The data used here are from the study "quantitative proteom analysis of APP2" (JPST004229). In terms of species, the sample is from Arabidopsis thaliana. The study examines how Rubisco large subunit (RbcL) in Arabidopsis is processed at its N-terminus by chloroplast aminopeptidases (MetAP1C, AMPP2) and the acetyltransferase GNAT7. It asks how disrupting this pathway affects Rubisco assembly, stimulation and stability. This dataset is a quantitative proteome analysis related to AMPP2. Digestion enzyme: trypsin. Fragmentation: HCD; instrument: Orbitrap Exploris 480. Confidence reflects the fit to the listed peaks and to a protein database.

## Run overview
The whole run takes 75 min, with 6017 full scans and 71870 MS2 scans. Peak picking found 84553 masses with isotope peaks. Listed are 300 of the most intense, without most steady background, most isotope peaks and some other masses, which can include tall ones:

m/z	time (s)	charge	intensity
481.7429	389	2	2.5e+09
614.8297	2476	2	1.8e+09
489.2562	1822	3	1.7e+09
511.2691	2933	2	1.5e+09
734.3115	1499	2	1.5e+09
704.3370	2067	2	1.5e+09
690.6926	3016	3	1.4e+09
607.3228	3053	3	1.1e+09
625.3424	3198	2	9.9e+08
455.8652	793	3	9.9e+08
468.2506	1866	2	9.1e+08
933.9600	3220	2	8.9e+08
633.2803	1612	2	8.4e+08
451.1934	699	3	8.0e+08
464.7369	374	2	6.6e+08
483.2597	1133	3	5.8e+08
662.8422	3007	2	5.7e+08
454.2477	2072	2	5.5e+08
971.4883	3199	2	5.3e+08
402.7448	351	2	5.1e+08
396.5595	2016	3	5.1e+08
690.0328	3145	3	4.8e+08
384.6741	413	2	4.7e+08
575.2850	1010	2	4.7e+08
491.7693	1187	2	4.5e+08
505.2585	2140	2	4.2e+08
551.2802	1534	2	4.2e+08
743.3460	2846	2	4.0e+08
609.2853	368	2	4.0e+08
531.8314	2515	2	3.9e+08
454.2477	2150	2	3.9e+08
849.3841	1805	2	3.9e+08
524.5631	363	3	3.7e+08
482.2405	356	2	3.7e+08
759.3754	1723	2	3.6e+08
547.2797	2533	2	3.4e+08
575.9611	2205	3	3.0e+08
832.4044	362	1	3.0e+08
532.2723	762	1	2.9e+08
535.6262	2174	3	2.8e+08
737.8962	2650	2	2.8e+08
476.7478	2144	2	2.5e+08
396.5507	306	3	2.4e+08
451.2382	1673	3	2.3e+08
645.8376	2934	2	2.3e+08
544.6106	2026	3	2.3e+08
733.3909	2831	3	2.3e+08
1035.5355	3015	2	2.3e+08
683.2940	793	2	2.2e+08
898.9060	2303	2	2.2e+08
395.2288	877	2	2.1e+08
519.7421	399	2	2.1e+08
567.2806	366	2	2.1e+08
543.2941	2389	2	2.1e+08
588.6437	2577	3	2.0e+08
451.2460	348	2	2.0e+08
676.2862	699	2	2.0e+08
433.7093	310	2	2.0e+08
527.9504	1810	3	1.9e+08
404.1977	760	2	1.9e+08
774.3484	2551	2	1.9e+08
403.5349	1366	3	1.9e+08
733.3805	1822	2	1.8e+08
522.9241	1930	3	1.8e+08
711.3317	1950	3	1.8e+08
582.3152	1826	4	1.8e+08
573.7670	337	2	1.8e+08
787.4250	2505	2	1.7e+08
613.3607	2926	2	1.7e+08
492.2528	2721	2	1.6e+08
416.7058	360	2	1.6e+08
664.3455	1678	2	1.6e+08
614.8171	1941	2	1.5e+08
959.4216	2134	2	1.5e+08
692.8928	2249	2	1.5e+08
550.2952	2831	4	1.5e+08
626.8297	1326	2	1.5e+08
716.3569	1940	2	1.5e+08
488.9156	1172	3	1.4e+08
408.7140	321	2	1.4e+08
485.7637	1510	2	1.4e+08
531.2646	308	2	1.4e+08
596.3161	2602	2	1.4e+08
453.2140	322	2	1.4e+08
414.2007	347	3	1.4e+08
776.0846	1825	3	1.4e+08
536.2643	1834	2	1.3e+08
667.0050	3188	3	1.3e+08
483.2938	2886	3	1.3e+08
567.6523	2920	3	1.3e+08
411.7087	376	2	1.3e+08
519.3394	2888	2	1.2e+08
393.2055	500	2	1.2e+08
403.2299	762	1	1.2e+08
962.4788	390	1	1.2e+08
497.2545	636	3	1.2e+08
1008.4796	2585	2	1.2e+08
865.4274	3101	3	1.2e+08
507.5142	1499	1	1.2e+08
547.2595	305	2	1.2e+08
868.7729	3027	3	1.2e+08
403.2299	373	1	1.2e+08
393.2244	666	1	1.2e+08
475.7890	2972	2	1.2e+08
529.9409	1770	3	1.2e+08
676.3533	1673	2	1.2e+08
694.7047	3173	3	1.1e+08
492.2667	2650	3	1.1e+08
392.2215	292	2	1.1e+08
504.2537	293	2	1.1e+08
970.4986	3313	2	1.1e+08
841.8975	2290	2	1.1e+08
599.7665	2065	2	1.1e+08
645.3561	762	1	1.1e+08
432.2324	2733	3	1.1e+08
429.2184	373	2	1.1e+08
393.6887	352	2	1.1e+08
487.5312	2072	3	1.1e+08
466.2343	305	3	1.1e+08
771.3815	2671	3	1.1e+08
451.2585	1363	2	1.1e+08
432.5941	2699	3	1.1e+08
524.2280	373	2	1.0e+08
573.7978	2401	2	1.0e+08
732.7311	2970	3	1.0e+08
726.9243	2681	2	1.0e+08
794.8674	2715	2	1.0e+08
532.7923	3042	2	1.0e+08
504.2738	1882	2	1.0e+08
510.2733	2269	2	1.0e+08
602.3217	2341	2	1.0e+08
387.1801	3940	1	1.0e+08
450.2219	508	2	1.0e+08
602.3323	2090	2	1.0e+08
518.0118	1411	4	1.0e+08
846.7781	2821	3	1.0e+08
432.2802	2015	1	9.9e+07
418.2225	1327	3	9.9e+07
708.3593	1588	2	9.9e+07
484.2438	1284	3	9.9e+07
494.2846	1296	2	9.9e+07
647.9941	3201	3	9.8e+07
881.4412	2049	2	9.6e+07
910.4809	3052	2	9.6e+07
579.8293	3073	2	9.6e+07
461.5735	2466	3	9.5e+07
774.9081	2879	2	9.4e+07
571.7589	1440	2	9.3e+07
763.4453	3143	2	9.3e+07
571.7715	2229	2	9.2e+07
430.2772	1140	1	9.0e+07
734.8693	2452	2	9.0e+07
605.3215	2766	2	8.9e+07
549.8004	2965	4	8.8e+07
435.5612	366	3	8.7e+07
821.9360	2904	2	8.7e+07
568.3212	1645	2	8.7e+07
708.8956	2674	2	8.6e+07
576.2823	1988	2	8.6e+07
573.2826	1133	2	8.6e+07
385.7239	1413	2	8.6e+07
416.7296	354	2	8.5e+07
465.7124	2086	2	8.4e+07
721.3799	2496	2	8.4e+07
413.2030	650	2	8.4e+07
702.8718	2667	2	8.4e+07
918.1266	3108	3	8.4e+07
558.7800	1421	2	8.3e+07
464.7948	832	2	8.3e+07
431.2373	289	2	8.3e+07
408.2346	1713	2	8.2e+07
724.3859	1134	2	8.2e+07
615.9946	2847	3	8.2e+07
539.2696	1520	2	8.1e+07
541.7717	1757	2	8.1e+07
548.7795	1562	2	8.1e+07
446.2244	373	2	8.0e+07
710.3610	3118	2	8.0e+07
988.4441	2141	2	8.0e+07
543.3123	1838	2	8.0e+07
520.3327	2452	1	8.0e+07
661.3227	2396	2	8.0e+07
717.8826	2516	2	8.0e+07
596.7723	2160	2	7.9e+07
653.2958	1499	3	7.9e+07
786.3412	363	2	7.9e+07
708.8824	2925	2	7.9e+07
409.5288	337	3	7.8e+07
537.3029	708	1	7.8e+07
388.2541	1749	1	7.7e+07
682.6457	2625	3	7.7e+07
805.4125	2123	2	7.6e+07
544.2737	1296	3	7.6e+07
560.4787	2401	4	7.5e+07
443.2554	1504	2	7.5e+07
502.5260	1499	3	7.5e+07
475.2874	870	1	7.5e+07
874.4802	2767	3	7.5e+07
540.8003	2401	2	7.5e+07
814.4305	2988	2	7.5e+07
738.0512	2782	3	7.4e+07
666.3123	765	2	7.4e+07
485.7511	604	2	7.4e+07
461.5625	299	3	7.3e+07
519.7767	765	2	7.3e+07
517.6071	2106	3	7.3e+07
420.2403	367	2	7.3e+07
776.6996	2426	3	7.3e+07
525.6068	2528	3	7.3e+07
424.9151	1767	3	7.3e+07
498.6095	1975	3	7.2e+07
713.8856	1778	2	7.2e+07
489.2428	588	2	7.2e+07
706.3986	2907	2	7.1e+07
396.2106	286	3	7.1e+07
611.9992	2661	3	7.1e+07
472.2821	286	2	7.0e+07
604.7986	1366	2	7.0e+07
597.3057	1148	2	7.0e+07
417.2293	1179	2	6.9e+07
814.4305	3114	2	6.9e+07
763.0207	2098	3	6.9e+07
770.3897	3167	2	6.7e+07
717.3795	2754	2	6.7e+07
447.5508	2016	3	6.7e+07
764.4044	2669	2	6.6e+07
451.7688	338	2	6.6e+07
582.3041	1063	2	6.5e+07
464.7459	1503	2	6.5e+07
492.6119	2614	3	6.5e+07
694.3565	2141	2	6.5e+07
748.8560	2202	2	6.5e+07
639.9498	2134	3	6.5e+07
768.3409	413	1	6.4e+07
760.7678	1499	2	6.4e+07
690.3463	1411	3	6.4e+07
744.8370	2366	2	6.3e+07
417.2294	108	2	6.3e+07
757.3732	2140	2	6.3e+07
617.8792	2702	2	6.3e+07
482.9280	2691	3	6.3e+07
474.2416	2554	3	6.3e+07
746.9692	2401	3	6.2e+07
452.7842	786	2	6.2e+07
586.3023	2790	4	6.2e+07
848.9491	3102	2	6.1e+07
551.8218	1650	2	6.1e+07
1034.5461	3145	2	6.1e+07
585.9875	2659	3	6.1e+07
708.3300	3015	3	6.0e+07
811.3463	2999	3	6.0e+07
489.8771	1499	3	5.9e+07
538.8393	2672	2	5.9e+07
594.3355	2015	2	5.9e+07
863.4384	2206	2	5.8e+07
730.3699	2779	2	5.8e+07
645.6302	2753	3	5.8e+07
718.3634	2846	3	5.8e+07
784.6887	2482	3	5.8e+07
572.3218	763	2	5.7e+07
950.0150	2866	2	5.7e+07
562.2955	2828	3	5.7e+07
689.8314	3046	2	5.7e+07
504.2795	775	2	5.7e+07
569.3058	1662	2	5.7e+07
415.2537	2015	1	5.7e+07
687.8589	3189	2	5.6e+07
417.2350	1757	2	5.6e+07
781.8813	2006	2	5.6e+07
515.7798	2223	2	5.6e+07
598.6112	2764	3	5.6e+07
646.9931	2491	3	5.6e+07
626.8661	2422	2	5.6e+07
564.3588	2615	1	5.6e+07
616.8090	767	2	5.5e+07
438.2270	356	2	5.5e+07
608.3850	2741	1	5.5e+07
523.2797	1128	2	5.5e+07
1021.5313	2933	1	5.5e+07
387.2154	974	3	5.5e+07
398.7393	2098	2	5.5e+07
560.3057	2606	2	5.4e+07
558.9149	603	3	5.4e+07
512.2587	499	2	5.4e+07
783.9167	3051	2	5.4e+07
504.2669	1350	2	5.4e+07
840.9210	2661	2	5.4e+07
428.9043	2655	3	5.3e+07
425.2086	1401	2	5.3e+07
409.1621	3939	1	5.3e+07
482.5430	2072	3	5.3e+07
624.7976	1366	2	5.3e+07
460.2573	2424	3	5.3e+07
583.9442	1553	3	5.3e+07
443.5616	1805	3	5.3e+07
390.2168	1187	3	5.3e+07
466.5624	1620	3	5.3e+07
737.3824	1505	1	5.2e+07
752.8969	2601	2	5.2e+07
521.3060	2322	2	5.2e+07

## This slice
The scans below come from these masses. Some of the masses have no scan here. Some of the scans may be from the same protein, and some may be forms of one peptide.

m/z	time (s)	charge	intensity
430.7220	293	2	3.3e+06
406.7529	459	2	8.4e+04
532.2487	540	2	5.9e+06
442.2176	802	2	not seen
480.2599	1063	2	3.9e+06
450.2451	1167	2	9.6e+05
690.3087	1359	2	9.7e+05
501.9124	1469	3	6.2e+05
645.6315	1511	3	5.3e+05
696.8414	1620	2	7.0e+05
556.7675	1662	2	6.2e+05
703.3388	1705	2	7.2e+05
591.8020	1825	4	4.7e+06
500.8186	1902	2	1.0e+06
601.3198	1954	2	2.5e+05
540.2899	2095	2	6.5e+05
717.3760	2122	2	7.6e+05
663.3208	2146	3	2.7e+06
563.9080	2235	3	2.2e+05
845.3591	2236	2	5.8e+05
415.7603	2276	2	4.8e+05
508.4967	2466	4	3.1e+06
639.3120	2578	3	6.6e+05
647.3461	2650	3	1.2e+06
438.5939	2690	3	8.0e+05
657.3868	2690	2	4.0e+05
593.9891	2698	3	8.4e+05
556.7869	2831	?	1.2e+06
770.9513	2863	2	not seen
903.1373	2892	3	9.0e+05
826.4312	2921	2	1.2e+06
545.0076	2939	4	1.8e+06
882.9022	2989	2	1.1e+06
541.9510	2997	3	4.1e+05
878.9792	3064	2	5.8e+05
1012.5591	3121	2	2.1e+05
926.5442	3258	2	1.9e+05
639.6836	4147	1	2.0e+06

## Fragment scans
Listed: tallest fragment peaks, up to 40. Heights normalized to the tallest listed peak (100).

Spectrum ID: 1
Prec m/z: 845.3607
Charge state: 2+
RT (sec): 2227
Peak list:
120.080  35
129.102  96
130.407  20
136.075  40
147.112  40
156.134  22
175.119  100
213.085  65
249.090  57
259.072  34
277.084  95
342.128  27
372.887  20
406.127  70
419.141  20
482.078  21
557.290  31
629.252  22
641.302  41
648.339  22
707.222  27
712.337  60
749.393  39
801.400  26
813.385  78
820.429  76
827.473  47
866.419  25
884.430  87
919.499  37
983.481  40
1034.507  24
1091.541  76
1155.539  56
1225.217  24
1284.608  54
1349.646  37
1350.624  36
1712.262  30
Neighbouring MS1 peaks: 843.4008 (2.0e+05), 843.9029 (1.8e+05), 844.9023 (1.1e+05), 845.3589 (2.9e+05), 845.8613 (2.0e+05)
Interpreted peaks: y1 = 175.119, y5 = 641.302, y6 = 712.337, y7 = 813.385, y8 = 884.430, y9 = 983.481, y11 = 1155.539, y12 = 1284.608, b2 = 277.084, b3 = 406.127, b6 = 707.222, y6-CH4SO = 648.339, y7-CH4SO = 749.393, y8-CH4SO = 820.429, y8-H2O = 866.419, y9-CH4SO = 919.499, y11-CH4SO = 1091.541, b2-CH4SO = 213.085, b2-H2O = 259.072, b3-CH4SO = 342.128, a2 = 249.090, imm F = 120.080
Suggested sequence: M(+15.99)EEEGDVATAFTM(+15.99)AR [99%]

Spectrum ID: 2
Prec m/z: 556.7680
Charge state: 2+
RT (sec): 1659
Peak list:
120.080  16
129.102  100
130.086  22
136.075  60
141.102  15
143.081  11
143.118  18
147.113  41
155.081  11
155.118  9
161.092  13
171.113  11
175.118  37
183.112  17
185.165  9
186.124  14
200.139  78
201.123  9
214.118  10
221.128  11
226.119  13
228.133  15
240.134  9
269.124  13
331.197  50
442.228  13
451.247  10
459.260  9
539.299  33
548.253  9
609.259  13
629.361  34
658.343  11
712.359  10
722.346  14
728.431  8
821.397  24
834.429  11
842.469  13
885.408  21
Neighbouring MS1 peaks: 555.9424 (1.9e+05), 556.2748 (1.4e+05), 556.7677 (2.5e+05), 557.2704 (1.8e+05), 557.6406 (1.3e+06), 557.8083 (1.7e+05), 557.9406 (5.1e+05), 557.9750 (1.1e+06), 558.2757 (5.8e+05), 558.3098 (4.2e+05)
Interpreted peaks: y1 = 147.113, y5 = 609.259, y6 = 722.346, y7 = 885.408, b2 = 228.133, y1-H2O = 129.102, y1-NH3 = 130.086, y6-CH4SO = 658.343, a2 = 200.139, p-NH3++ = 548.253, imm Y = 136.075
Suggested sequence: NLYIM(+15.99)DAEK [99%]
Another precursor seems to contribute: EKVNGTTVNVGIQPSK, charge 3, m/z 557.64; its peaks: y3 = 331.197, y4 = 459.260, y6 = 629.361, y7 = 728.431

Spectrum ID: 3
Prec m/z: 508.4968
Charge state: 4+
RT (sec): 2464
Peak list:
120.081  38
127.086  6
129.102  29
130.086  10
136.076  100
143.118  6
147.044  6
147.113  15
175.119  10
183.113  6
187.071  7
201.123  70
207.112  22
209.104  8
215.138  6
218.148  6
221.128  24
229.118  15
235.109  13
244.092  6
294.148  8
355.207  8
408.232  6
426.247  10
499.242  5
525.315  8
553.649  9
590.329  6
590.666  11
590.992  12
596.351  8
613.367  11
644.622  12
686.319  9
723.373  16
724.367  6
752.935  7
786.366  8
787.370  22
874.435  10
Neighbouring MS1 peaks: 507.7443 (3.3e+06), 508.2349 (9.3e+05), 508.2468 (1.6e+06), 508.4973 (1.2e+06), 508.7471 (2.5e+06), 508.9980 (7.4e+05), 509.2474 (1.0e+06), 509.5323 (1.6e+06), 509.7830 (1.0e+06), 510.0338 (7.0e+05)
Interpreted peaks: y1 = 147.113, y2 = 218.148, y3 = 355.207, y4 = 426.247, y5 = 525.315, y6 = 596.351, y8 = 874.435, b2 = 235.109, y1-H2O = 129.102, y1-NH3 = 130.086, y2-NH3 = 201.123, a2 = 207.112, internal AD = 187.071, internal AH = 209.104, internal DQ = 244.092, imm F = 120.081, imm Y = 136.076
Suggested sequence: YAADQDAFFKDYAVAHAK [90%]

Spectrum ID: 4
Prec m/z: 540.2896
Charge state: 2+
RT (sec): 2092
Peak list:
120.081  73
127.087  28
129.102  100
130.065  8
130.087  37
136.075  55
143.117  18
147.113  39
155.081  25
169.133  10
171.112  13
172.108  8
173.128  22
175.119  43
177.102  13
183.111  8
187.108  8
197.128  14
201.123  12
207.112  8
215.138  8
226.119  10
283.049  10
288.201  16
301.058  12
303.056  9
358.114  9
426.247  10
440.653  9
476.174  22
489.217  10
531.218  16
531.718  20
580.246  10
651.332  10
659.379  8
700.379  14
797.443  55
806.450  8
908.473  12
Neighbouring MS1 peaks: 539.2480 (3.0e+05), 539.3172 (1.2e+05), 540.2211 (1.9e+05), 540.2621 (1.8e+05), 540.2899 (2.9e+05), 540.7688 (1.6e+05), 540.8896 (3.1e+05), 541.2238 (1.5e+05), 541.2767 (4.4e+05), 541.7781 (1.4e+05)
Interpreted peaks: y1 = 147.113, y6 = 700.379, y7 = 797.443, b2 = 155.081, y1-H2O = 129.102, y1-NH3 = 130.087, y8-NH3 = 908.473, a2 = 127.087, internal PPDLLD = 651.332
Suggested sequence: GPQPPDLLDK [90%]

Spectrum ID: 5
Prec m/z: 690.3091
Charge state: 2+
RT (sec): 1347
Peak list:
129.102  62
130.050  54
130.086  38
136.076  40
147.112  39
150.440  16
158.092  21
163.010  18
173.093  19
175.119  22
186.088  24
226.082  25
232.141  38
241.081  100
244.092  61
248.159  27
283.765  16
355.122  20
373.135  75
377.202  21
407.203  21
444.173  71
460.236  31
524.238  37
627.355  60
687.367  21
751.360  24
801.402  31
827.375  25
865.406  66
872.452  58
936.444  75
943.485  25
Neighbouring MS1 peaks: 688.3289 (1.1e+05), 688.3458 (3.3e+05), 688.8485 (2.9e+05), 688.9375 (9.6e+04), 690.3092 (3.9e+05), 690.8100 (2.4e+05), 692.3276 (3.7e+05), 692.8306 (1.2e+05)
Interpreted peaks: y1 = 147.112, y2 = 248.159, y3 = 377.202, y4 = 524.238, y6 = 751.360, y7 = 865.406, y8 = 936.444, b1 = 130.050, b3 = 373.135, b4 = 444.173, y1-H2O = 129.102, y1-NH3 = 130.086, y4-CH4SO = 460.236, y6-CH4SO = 687.367, y9-CH4SO = 943.485, b2-H2O = 241.081, b3-H2O = 355.122, internal NA-CO = 158.092, internal NA = 186.088, internal EN-H2O = 226.082, internal EN = 244.092
Suggested sequence: (+42.01)-SENAANNIM(+15.99)ETK [99%]

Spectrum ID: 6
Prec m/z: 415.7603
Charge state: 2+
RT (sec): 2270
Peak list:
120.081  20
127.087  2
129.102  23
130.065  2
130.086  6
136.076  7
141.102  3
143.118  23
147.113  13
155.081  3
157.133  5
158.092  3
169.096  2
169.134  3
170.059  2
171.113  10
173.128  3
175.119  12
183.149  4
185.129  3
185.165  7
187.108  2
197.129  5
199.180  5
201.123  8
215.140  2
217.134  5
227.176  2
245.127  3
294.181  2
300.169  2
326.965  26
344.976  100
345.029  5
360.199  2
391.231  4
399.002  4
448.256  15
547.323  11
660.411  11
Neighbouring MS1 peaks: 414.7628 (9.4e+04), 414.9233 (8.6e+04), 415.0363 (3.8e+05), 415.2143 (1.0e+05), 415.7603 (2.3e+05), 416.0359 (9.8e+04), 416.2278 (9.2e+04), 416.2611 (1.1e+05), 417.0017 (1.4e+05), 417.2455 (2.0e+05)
Interpreted peaks: y1 = 147.113, y2 = 294.181, y3 = 391.231, y4 = 448.256, y5 = 547.323, y6 = 660.411, b2 = 171.113, y1-H2O = 129.102, y1-NH3 = 130.086, a2 = 143.118, imm F = 120.081
Suggested sequence: AVIVGPFK [99%]

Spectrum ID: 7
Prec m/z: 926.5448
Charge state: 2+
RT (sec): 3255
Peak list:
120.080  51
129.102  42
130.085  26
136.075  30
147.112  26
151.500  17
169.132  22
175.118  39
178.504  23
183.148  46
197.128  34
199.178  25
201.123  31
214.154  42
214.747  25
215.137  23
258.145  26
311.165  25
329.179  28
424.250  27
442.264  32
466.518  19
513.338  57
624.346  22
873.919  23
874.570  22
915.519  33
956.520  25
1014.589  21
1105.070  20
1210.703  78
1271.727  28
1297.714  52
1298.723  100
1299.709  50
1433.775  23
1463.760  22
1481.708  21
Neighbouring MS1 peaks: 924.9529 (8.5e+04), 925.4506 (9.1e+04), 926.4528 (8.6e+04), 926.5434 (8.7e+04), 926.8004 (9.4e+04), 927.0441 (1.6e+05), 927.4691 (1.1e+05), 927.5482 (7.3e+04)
Interpreted peaks: y1 = 147.112, y5 = 513.338, y9 = 915.519, y10 = 1014.589, y12 = 1210.703, y13 = 1297.714, b3 = 329.179, b4 = 442.264, y1-H2O = 129.102, y1-NH3 = 130.085, b3-H2O = 311.165, b4-H2O = 424.250, a2 = 214.154
Suggested sequence: QISLLSPVVVDSTPLGVK [90%]

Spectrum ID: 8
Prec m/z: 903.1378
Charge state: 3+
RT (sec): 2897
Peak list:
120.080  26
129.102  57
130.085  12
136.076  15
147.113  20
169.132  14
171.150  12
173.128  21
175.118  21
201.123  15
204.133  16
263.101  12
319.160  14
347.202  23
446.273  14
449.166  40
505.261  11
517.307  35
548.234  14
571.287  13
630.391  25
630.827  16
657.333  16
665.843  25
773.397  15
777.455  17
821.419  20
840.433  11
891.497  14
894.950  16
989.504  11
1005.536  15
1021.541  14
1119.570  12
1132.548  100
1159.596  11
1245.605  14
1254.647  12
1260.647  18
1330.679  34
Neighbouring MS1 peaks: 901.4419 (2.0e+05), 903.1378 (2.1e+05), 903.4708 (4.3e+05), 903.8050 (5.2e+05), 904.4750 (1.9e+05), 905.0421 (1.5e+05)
Interpreted peaks: y1 = 175.118, y3 = 347.202, y4 = 446.273, y5 = 517.307, y6 = 630.391, y7 = 777.455, y8 = 891.497, y9 = 1005.536, y12 = 1330.679, y12++ = 665.843, b2 = 201.123, b10 = 1021.541, y12-NH3++ = 657.333, a2 = 173.128, imm F = 120.080
Suggested sequence: VTPPGLHAFTPATSPNNNNFIAVATR [90%]

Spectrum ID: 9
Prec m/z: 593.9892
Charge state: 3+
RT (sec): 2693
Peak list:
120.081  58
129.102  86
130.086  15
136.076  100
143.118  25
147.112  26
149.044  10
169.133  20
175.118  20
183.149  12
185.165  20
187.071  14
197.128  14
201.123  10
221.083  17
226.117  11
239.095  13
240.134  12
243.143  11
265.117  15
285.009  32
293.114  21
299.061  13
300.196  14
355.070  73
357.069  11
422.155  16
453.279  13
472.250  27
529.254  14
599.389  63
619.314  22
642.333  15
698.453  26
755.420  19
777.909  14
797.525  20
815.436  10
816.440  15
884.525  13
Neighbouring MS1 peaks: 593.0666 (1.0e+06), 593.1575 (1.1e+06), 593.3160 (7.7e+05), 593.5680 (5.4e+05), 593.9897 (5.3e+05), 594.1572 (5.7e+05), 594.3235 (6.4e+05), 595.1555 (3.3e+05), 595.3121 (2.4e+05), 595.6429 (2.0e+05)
Interpreted peaks: y1 = 147.112, y5 = 599.389, y5++ = 300.196, y6 = 698.453, y7 = 797.525, b2 = 187.071, y1-H2O = 129.102, y1-NH3 = 130.086, internal YEE = 422.155, internal PINK = 453.279, imm Y = 136.076
Suggested sequence: EGVYEEYIVVPINKK [90%]
Another precursor seems to contribute: RWADIIKPGSVNTDPVFPNNK, charge 4, m/z 592.82; its peaks: y4 = 472.250, b4 = 529.254, y5 = 619.314, b5 = 642.333, b6 = 755.420, y7 = 815.436

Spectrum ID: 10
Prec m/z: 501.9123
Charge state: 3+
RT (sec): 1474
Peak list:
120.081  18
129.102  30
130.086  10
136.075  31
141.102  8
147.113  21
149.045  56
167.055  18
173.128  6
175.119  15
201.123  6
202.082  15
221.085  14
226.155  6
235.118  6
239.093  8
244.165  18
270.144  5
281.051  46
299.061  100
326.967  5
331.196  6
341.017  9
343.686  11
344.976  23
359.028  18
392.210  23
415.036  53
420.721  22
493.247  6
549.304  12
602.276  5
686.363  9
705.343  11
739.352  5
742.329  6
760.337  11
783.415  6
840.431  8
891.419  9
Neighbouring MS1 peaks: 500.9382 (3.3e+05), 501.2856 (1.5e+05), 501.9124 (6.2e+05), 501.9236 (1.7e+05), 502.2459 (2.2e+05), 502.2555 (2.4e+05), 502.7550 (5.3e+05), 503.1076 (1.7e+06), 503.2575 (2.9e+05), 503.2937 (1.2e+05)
Interpreted peaks: y1 = 175.119, b2 = 202.082, y6-CH4SO = 739.352
Suggested sequence: SNVTSVINM(+15.99)EHTR [60%]

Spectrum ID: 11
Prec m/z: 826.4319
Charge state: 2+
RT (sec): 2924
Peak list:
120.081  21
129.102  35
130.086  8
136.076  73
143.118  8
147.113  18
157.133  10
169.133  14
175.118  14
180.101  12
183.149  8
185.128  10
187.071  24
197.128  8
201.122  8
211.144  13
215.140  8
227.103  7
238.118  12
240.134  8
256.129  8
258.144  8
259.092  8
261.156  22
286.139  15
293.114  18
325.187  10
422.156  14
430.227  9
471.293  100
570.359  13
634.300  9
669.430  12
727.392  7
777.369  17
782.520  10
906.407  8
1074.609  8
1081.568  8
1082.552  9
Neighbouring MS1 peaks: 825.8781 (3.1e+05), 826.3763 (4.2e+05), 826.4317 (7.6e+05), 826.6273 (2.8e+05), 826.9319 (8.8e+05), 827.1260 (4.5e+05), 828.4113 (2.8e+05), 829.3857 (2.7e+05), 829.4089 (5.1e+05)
Relative to scan 9, this peptide measures about 128.10 Da lighter. Shared peaks include that scan's b2 and y1. Shifted by that mass: scan 9's y5 to 471.293 (y4 here), y6 to 570.359 (y5 here), y7 to 669.430 (y6 here).
Interpreted peaks: y1 = 147.113, y2 = 261.156, y4 = 471.293, y5 = 570.359, y6 = 669.430, y7 = 782.520, y9 = 1074.609, b2 = 187.071, b3 = 286.139, y1-H2O = 129.102, y1-NH3 = 130.086, a3 = 258.144, internal VP-CO = 169.133, internal PI-CO = 183.149, internal VP = 197.128, internal PI = 211.144, internal EE = 259.092, internal YE = 293.114, internal PIN = 325.187, internal YEE = 422.156, imm Y = 136.076
Suggested sequence: EGVYEEYIVVPINK [99%]

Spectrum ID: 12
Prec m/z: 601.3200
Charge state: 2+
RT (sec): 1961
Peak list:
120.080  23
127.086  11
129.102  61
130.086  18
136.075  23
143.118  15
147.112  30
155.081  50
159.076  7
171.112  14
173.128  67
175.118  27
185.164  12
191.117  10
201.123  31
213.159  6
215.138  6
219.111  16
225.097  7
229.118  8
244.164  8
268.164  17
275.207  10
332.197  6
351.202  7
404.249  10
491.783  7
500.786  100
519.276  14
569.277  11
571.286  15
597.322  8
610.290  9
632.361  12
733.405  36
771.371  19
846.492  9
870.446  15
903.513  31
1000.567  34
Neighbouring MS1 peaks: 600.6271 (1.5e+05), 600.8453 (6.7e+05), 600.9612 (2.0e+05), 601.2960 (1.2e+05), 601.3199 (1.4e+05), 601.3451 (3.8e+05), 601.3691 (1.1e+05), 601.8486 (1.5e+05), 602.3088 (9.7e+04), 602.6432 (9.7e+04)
Interpreted peaks: y1 = 175.118, y5 = 571.286, y7 = 771.371, y8 = 870.446, b2 = 219.111, b3 = 332.197, a2 = 191.117, imm F = 120.080
Suggested sequence: AFIVAEPQGNR [99%]

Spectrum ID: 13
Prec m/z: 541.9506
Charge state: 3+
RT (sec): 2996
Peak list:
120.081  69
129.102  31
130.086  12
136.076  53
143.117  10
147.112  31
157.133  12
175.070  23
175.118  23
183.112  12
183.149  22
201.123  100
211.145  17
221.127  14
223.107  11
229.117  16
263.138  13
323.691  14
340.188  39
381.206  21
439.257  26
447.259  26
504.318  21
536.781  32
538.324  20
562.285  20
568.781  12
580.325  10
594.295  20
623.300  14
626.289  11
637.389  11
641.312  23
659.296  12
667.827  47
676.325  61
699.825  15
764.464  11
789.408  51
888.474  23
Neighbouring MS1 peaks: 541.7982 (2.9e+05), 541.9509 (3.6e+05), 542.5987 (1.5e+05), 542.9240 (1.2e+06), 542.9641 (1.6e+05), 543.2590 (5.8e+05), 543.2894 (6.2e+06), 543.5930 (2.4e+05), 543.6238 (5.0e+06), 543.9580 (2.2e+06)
Interpreted peaks: y1 = 175.118, y9++ = 580.325, y5-NH3 = 676.325, y6-NH3 = 789.408, a2 = 223.107, imm F = 120.081, imm Y = 136.076
Suggested sequence: YSVDPQKLEEFLR [60%]

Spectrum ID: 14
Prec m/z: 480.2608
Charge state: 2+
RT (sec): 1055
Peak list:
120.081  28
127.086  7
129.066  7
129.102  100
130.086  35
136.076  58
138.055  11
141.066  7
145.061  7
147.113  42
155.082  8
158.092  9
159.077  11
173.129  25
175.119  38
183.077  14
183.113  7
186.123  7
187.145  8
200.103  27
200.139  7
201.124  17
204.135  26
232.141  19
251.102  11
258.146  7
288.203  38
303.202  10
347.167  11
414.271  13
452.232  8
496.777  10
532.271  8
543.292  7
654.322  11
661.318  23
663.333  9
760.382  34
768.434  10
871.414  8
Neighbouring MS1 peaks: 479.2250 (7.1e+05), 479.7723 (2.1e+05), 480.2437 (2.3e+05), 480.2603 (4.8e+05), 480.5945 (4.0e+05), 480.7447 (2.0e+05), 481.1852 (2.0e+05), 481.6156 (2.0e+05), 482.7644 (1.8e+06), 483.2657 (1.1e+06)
Interpreted peaks: y1 = 147.113, y2 = 204.135, y5 = 532.271, y6 = 661.318, y7 = 760.382, b2 = 200.139, y1-H2O = 129.102, y1-NH3 = 130.086, y2-H2O = 186.123, b2-NH3 = 183.113
Suggested sequence: KAVEEAQGK [99%]

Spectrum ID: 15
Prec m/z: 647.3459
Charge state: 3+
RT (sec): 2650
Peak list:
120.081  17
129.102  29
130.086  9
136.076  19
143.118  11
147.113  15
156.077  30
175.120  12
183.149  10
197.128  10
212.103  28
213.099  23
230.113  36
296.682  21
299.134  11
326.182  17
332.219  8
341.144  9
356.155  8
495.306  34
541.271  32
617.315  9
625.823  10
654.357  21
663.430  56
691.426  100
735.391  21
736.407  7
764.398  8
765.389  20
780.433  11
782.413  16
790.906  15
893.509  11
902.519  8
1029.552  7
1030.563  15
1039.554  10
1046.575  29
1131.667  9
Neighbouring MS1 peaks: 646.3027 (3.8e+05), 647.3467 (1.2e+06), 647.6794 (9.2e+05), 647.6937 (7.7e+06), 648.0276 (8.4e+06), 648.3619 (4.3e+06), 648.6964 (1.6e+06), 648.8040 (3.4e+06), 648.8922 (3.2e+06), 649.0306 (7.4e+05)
Interpreted peaks: y1 = 175.120, y6 = 780.433, y7 = 893.509, y8 = 1030.563, y12++ = 735.391, b2 = 230.113, y13-NH3++ = 790.906, b2-H2O = 212.103, internal PQD = 341.144, imm Y = 136.076
Suggested sequence: TQIQPQDVHLIYVTER [90%]

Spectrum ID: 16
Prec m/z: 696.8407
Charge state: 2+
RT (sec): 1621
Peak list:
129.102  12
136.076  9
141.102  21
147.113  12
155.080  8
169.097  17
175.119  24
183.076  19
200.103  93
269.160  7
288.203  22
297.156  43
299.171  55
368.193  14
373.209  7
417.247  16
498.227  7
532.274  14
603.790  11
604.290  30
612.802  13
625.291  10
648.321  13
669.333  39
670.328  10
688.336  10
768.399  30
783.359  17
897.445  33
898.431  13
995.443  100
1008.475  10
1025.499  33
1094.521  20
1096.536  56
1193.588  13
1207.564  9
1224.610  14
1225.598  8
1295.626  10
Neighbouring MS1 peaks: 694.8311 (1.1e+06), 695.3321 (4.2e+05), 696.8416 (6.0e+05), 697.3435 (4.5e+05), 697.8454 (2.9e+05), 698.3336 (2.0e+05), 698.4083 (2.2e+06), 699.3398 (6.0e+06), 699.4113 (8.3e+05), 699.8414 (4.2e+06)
Interpreted peaks: y1 = 175.119, y6 = 783.359, y8 = 995.443, y8++ = 498.227, y9 = 1094.521, y10 = 1193.588, b2 = 200.103, b3 = 299.171, b2-NH3 = 183.076, p-NH3++ = 688.336, imm Y = 136.076
Suggested sequence: AQVVPDQYTESR [90%]

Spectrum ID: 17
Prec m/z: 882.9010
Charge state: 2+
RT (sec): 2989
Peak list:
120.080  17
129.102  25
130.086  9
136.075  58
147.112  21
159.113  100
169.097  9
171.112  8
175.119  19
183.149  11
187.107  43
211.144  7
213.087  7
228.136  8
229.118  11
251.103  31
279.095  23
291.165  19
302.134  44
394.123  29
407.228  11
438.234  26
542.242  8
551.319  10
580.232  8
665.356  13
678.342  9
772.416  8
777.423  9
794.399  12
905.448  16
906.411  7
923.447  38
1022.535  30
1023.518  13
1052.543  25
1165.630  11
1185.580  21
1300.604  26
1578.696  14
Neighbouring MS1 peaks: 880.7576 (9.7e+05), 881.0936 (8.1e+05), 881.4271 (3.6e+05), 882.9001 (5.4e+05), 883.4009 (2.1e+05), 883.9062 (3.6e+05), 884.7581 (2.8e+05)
Interpreted peaks: y1 = 147.112, y3 = 291.165, y4 = 438.234, y5 = 551.319, y6 = 665.356, y7 = 794.399, y8 = 923.447, y10 = 1185.580, y11 = 1300.604, y13 = 1578.696, b2 = 187.107, b3 = 302.134, b5 = 580.232, y1-H2O = 129.102, y1-NH3 = 130.086, y8-NH3 = 906.411, b2-H2O = 169.097, a2 = 159.113, internal NL = 228.136, internal VE = 229.118, internal DY-CO = 251.103, internal DY = 279.095, internal DYD = 394.123, imm F = 120.080, imm Y = 136.075
Suggested sequence: SVDYDYVEENLFGSK [99%]

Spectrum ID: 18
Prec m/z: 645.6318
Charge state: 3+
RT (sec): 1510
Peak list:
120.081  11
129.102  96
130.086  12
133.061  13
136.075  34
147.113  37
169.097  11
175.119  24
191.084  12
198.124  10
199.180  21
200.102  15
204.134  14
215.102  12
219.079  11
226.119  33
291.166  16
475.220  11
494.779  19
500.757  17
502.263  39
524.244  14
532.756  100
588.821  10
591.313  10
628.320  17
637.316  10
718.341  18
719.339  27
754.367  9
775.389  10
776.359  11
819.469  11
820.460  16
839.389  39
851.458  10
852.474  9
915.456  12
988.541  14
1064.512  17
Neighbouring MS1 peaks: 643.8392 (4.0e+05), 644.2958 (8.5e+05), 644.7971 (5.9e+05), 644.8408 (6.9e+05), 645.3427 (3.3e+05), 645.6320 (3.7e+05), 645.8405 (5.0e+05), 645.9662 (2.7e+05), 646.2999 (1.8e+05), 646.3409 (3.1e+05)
Interpreted peaks: y1 = 147.113, y2 = 204.134, y3 = 291.166, y5 = 502.263, y7 = 718.341, b5 = 591.313, b6 = 754.367, y1-H2O = 129.102, y1-NH3 = 130.086, b4-NH3 = 475.220, imm F = 120.081, imm Y = 136.075
Suggested sequence: KFESVYTGGTM(+15.99)DTPNSGK [90%]

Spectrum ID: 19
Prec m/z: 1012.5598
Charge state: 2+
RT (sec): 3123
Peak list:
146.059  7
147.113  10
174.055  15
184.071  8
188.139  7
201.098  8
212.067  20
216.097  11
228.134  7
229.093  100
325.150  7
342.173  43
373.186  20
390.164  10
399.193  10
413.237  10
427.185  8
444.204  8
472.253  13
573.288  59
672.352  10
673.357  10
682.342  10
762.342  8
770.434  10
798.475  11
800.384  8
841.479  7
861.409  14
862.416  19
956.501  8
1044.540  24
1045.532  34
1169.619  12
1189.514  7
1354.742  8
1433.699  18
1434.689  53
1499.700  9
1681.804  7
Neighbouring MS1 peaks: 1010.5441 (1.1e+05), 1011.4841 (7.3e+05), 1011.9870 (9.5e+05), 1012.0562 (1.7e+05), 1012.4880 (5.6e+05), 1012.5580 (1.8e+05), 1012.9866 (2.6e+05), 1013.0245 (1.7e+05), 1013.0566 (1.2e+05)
Interpreted peaks: y1 = 147.113, y8 = 770.434, y9 = 841.479, y10 = 956.501, y12 = 1169.619, b2 = 216.097, b4 = 444.204, b4-NH3 = 427.185
Suggested sequence: SQIDILAINVDAPSPATAVK selected as M+1 [80%]

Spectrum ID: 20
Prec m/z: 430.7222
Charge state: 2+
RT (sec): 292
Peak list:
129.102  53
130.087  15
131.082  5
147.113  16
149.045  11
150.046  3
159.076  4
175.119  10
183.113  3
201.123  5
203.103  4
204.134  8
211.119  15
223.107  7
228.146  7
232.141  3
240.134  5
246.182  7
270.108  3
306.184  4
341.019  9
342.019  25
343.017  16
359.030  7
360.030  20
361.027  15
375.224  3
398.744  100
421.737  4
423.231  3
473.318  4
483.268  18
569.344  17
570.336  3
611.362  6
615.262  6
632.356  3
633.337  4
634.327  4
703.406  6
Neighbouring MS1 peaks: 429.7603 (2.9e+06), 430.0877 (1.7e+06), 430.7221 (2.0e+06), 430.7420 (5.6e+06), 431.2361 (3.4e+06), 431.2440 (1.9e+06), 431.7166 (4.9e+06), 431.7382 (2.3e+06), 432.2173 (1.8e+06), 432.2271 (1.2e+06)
Interpreted peaks: y1 = 147.113, y2 = 246.182, y3 = 375.224, y5 = 632.356, b5 = 615.262, y1-H2O = 129.102, y1-NH3 = 130.087
Suggested sequence: (+42.01)-GEKEEVK [90%]

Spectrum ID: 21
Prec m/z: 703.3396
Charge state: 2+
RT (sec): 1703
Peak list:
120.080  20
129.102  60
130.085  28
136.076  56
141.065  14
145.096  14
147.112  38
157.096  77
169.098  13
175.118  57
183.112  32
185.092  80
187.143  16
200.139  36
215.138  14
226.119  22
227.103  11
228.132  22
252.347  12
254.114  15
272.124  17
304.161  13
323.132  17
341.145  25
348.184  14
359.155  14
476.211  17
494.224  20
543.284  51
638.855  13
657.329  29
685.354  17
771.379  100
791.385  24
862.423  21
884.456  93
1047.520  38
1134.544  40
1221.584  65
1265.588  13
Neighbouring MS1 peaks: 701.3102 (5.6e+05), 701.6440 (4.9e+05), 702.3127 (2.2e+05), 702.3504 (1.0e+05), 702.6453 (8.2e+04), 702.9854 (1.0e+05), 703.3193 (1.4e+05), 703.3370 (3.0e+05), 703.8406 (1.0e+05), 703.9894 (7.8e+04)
Interpreted peaks: y1 = 175.118, y2 = 304.161, y5 = 543.284, y6 = 657.329, y7 = 771.379, y8 = 884.456, y9 = 1047.520, y10 = 1134.544, y11 = 1221.584, b2 = 185.092, b3 = 272.124, b4 = 359.155, b3-H2O = 254.114, b4-H2O = 341.145, a2 = 157.096, internal PA = 169.098, internal LN-CO = 200.139, internal LN = 228.132, imm Y = 136.076
Suggested sequence: SPSSYLNNPAAER [99%]

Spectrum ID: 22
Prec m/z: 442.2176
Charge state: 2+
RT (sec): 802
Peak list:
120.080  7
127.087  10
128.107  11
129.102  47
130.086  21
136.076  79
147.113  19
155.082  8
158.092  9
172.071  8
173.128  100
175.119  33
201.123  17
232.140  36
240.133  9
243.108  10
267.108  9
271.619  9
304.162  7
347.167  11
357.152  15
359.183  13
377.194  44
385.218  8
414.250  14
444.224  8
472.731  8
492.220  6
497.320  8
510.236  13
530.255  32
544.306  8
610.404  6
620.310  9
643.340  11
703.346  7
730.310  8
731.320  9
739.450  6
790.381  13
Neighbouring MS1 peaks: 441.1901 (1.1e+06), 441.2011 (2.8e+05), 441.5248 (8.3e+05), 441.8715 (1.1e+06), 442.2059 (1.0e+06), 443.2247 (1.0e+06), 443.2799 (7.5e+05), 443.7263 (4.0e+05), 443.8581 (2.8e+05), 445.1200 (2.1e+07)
Interpreted peaks: y1 = 175.119, y4++ = 271.619, b4++ = 240.133, y1-NH3 = 158.092, a2 = 201.123
Suggested sequence: LDLHDDR [90%]

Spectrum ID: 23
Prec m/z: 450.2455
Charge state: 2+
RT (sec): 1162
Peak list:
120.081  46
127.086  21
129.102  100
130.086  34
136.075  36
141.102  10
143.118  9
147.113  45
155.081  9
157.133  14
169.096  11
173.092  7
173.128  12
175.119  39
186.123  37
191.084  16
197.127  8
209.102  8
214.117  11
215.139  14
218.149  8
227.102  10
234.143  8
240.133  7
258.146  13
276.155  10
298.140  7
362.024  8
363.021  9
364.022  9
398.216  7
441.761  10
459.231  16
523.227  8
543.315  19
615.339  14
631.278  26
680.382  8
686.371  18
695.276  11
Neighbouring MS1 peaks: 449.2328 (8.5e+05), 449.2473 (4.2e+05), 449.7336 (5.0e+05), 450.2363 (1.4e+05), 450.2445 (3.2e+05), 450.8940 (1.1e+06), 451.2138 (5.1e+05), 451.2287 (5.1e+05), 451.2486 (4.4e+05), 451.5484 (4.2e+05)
Interpreted peaks: y1 = 147.113, y2 = 276.155, y5 = 615.339, y6 = 686.371, b2 = 214.117, y1-H2O = 129.102, y1-NH3 = 130.086, y2-H2O = 258.146, a2 = 186.123, internal APE = 298.140
Suggested sequence: NVAPEIEK [95%]

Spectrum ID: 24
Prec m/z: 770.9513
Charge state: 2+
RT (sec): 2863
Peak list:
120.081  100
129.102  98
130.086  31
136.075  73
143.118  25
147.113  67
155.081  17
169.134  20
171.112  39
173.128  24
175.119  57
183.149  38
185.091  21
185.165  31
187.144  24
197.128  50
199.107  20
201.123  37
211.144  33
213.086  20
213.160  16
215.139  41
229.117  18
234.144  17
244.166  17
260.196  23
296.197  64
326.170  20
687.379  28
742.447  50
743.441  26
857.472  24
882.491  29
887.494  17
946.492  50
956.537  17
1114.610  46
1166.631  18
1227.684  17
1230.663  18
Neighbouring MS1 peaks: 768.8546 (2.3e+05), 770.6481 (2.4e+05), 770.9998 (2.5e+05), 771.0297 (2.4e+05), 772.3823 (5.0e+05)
Interpreted peaks: y1 = 147.113, y2 = 234.144, y7 = 742.447, y8 = 857.472, y9 = 956.537, y11 = 1114.610, y12 = 1227.684, b2 = 215.139, y1-H2O = 129.102, y1-NH3 = 130.086, b2-H2O = 197.128, b3-H2O = 296.197, a2 = 187.144
Suggested sequence: LTVIGTVDPVNVVSK [99%]

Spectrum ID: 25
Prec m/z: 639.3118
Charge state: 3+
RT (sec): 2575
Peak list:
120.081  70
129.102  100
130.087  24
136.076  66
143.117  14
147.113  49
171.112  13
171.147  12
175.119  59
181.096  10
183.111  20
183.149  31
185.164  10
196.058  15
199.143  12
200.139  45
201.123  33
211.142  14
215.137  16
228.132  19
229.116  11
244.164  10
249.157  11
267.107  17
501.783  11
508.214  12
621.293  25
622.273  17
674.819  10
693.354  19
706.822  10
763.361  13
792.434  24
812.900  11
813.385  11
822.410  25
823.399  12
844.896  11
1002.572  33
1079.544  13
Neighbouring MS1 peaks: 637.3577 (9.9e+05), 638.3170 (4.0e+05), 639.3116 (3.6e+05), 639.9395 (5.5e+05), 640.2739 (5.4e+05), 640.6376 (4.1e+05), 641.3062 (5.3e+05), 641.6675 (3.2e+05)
Interpreted peaks: y1 = 175.119, y8 = 822.410, y10 = 1079.544, y13++ = 706.822, y14++ = 763.361, y15++ = 844.896, b2 = 228.132, y15-CH4SO++ = 812.900, a2 = 200.139, imm F = 120.081, imm Y = 136.076
Suggested sequence: NLYIM(+15.99)DAEKGESGGLFR [90%]

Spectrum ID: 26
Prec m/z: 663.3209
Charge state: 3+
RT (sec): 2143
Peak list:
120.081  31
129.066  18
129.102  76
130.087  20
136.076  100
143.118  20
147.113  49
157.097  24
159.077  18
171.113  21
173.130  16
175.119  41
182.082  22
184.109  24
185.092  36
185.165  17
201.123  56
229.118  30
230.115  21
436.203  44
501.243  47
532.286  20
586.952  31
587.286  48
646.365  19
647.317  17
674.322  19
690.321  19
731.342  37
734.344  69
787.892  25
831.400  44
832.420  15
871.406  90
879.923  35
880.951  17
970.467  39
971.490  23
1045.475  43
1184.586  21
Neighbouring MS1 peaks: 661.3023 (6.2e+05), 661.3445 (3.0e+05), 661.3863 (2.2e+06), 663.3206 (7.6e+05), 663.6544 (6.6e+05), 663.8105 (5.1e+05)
Interpreted peaks: y1 = 175.119, y5 = 532.286, y6 = 647.317, y7 = 734.344, y8 = 871.406, y8++ = 436.203, y9 = 970.467, y11 = 1184.586, y12++ = 674.322, y13++ = 731.342, y14++ = 787.892, y15++ = 831.400, y16++ = 879.923, y16+++ = 586.952, b2 = 129.066, b3 = 230.115, internal VG-CO = 129.102, internal VG = 157.097, internal GT = 159.077, internal SL-CO = 173.130, internal PS = 185.092, internal SL = 201.123, imm Y = 136.076, y16+++ iso1 = 587.286
Suggested sequence: AGTPSLNYDVVHSDNVGSR [99%]

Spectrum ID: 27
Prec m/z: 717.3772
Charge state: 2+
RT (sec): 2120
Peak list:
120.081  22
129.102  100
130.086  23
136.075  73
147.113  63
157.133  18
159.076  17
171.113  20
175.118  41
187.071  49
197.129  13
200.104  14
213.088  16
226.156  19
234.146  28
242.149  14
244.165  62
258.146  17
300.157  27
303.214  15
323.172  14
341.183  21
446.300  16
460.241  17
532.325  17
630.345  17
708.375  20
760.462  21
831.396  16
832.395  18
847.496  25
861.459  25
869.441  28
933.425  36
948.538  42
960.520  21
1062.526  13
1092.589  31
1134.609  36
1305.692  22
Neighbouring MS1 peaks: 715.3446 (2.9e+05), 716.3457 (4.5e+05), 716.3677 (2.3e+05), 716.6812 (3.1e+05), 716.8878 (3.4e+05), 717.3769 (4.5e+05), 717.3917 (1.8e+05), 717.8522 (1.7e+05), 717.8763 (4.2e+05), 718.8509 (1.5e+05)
Interpreted peaks: y1 = 147.113, y2 = 234.146, y4 = 446.300, y8 = 760.462, y9 = 847.496, y10 = 948.538, y12 = 1134.609, b2 = 187.071, b3 = 300.157, y1-H2O = 129.102, y1-NH3 = 130.086, a2 = 159.076, p-H2O++ = 708.375, internal GSI = 258.146
Suggested sequence: GELGETSGGSILVSK [99%]

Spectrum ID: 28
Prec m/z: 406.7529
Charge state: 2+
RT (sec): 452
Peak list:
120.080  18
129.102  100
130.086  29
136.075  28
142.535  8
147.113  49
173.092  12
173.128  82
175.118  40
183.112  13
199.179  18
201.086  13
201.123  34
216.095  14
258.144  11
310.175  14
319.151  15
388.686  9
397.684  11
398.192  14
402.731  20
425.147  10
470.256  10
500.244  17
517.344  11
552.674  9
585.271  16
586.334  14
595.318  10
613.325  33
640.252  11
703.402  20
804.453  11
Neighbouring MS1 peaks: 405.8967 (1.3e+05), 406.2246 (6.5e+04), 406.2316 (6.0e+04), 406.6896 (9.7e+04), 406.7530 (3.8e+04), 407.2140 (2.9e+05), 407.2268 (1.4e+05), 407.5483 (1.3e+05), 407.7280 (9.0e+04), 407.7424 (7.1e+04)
Interpreted peaks: none made
Suggested sequence: no confident match

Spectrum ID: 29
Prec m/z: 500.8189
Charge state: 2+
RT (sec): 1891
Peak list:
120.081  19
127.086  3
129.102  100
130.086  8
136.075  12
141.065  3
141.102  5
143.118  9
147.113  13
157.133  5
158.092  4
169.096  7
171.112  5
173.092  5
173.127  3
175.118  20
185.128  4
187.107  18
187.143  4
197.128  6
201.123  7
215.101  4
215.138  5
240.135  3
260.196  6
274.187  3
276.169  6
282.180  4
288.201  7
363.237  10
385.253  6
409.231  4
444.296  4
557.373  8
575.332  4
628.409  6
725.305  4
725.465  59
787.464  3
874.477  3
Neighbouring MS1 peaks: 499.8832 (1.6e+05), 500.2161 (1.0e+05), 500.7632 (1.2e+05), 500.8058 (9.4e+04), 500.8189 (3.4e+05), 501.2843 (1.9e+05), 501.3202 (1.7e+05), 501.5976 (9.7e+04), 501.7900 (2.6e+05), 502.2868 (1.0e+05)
Interpreted peaks: y1 = 175.118, y2 = 274.187, y4 = 444.296, y5 = 557.373, y6 = 628.409, y7 = 725.465, y7++ = 363.237, b2 = 276.169, y1-NH3 = 158.092, internal PAL = 282.180, imm F = 120.081
Suggested sequence: FKPALVAVR [99%]

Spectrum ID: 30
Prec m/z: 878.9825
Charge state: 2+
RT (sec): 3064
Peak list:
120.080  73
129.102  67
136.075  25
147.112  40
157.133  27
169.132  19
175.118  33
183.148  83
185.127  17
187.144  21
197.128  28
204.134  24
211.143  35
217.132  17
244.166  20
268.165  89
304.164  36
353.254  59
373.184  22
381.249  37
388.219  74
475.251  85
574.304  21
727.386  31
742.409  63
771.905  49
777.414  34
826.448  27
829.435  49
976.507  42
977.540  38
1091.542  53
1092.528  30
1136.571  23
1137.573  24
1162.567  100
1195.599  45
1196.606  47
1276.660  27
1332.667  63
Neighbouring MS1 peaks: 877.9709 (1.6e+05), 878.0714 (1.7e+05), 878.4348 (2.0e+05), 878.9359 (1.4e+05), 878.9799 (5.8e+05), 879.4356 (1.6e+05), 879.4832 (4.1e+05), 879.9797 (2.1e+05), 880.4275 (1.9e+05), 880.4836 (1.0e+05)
Interpreted peaks: y1 = 147.112, y2 = 204.134, y4 = 388.219, y5 = 475.251, y8 = 742.409, y9 = 829.435, y10 = 976.507, y11 = 1091.542, y12 = 1162.567, y14 = 1332.667, y16++ = 771.905, y1-H2O = 129.102, b2-H2O = 197.128, a2 = 187.144, internal IA-CO = 157.133, internal PL-CO = 183.148, internal IA = 185.127, internal PL = 211.143, internal PLG = 268.165, internal PLGI = 381.249, imm F = 120.080
Suggested sequence: LTPLGIADFSPAVSPSGK [90%]

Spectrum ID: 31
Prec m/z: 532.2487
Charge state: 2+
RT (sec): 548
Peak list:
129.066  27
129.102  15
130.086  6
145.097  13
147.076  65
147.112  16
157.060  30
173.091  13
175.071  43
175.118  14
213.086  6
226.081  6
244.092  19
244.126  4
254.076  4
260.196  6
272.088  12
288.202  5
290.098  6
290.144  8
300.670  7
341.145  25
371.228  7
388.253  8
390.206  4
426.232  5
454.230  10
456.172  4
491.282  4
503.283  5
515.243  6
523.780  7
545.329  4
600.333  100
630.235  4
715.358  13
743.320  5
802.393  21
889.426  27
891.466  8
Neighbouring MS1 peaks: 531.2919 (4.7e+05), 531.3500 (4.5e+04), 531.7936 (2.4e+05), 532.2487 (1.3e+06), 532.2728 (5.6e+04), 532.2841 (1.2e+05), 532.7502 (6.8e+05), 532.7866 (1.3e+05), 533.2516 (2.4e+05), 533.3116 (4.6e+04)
Interpreted peaks: y1 = 147.112, y2 = 260.196, y3 = 388.253, y4 = 503.283, y5 = 600.333, y5++ = 300.670, y6 = 715.358, y7 = 802.393, y8 = 889.426, b2 = 175.071, y1-H2O = 129.102, y1-NH3 = 130.086, y3-NH3 = 371.228, b2-H2O = 157.060, b3-H2O = 244.092, a2 = 147.076, internal DP = 213.086, internal SSD-H2O = 272.088, internal SSD = 290.098, internal PDQ = 341.145, internal PDQL = 454.230, internal DPDQ = 456.172
Suggested sequence: SSSSDPDQLK [99%]

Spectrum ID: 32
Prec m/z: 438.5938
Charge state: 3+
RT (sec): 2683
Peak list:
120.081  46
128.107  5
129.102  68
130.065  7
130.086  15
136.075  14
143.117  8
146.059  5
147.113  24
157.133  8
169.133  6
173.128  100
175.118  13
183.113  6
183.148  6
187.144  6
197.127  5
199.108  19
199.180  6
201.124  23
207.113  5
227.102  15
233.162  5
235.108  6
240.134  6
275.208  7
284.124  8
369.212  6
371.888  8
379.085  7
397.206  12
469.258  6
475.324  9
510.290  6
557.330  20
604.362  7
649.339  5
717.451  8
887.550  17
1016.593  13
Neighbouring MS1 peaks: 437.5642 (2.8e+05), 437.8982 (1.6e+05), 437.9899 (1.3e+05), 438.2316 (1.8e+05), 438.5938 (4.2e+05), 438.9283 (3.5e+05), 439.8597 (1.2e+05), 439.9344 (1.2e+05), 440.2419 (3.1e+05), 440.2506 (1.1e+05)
Interpreted peaks: y1 = 147.113, y2 = 275.208, y4 = 475.324, y5 = 604.362, y6 = 717.451, y8 = 887.550, y9 = 1016.593, y10++ = 557.330, y10+++ = 371.888, b2 = 201.124, y1-H2O = 129.102, y1-NH3 = 130.086, b2-H2O = 183.113, a2 = 173.128, internal PE-CO = 199.108, internal PE = 227.102, internal PEG = 284.124, internal LPEG = 397.206, internal PEGLL = 510.290
Suggested sequence: SLPEGLLESIKK [99%]

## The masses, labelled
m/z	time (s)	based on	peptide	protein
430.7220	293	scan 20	(+42.01)-GEKEEVK	GSTU16
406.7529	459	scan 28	unassigned	-
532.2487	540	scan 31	SSSSDPDQLK	APXS
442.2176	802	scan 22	LDLHDDR	HIPP39
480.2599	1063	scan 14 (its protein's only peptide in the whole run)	KAVEEAQGK	CLPB2 (rests on one peptide)
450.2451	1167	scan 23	NVAPEIEK	GSTU16
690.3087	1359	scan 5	(+42.01)-SENAANNIM(+15.99)ETK	PRS4
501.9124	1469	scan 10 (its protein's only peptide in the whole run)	SNVTSVINM(+15.99)EHTR (uncertain)	PRMT10, if the peptide is right (rests on one peptide)
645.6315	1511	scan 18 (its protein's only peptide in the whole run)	KFESVYTGGTM(+15.99)DTPNSGK	hypothetical protein (A0A7G2FIE4) (rests on one peptide)
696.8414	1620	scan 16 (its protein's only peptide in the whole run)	AQVVPDQYTESR	FPGS1 (rests on one peptide)
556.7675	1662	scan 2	NLYIM(+15.99)DAEK	hypothetical protein (A0A178WNC1)
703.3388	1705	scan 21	SPSSYLNNPAAER	NCER2
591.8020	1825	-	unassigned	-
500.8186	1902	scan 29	FKPALVAVR	DXR
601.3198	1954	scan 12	AFIVAEPQGNR	NCER2
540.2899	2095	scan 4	GPQPPDLLDK	NCER2 (or a close relative)
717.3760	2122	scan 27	GELGETSGGSILVSK	PME25
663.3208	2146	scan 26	AGTPSLNYDVVHSDNVGSR	hypothetical protein (A0A178WNC1)
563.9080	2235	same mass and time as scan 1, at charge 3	M(+15.99)EEEGDVATAFTM(+15.99)AR	PRS4
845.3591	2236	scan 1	M(+15.99)EEEGDVATAFTM(+15.99)AR	PRS4
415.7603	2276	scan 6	AVIVGPFK	PME25
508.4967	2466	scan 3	YAADQDAFFKDYAVAHAK	APXS
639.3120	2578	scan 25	NLYIM(+15.99)DAEKGESGGLFR	hypothetical protein (A0A178WNC1)
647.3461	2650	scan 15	TQIQPQDVHLIYVTER	hypothetical protein (A0A178WNC1)
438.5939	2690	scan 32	SLPEGLLESIKK	IDH2
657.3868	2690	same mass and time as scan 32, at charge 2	SLPEGLLESIKK	IDH2
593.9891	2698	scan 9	EGVYEEYIVVPINKK	PME25
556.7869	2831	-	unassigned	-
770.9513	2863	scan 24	LTVIGTVDPVNVVSK	HIPP39
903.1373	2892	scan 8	VTPPGLHAFTPATSPNNNNFIAVATR	hypothetical protein (A0A178WNC1)
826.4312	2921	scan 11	EGVYEEYIVVPINK	PME25
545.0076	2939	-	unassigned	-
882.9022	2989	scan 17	SVDYDYVEENLFGSK	GSTU16
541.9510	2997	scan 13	YSVDPQKLEEFLR (uncertain)	hypothetical protein (A0A7G2EXT7), if the peptide is right
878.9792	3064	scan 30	LTPLGIADFSPAVSPSGK	hypothetical protein (A0A178WNC1)
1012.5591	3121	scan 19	SQIDILAINVDAPSPATAVK selected as M+1 (uncertain)	hypothetical protein (A0A178WNC1), if the peptide is right
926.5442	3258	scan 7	QISLLSPVVVDSTPLGVK	NCER2
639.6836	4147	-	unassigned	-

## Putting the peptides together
- Scans 1 and 5: 2 peptides of Ribose-phosphate pyrophosphokinase 4 (PRS4, Q680A5). These scans cover residues 2-13 and 125-139 of its 337 residues.
- Scans 2, 8, 15, 25, 26 and 30: 6 peptides of hypothetical protein (At1g21670, A0A178WNC1). These scans cover residues 93-127, 190-207, 295-320 and 515-531 of its 703 residues. Scan 19 may belong here too.
- Scans 3 and 31: 2 peptides of L-ascorbate peroxidase S, chloroplastic/mitochondrial (APXS, Q42592). These scans cover residues 99-108 and 339-356 of its 372 residues.
- Scans 4, 7, 12 and 21: 4 peptides of Neutral ceramidase 2 (NCER2, Q304B9). These scans cover residues 65-75, 181-193 and 609-636 of its 757 residues. 1 of the peptides could also come from a close relative.
- Scans 6, 9, 11 and 27: 4 peptides of Probable pectinesterase/pectinesterase inhibitor 25 (PME25, Q94CB1). These scans cover residues 287-309 and 340-354 of its 619 residues.
- Scans 17, 20 and 23: 3 peptides of Glutathione S-transferase U16 (GSTU16, Q9XIF8). These scans cover residues 2-8, 29-43 and 208-215 of its 234 residues.
- Scans 22 and 24: 2 peptides of Heavy metal-associated isoprenylated plant protein 39 (HIPP39, O03982). These scans cover residues 8-14 and 41-55 of its 177 residues.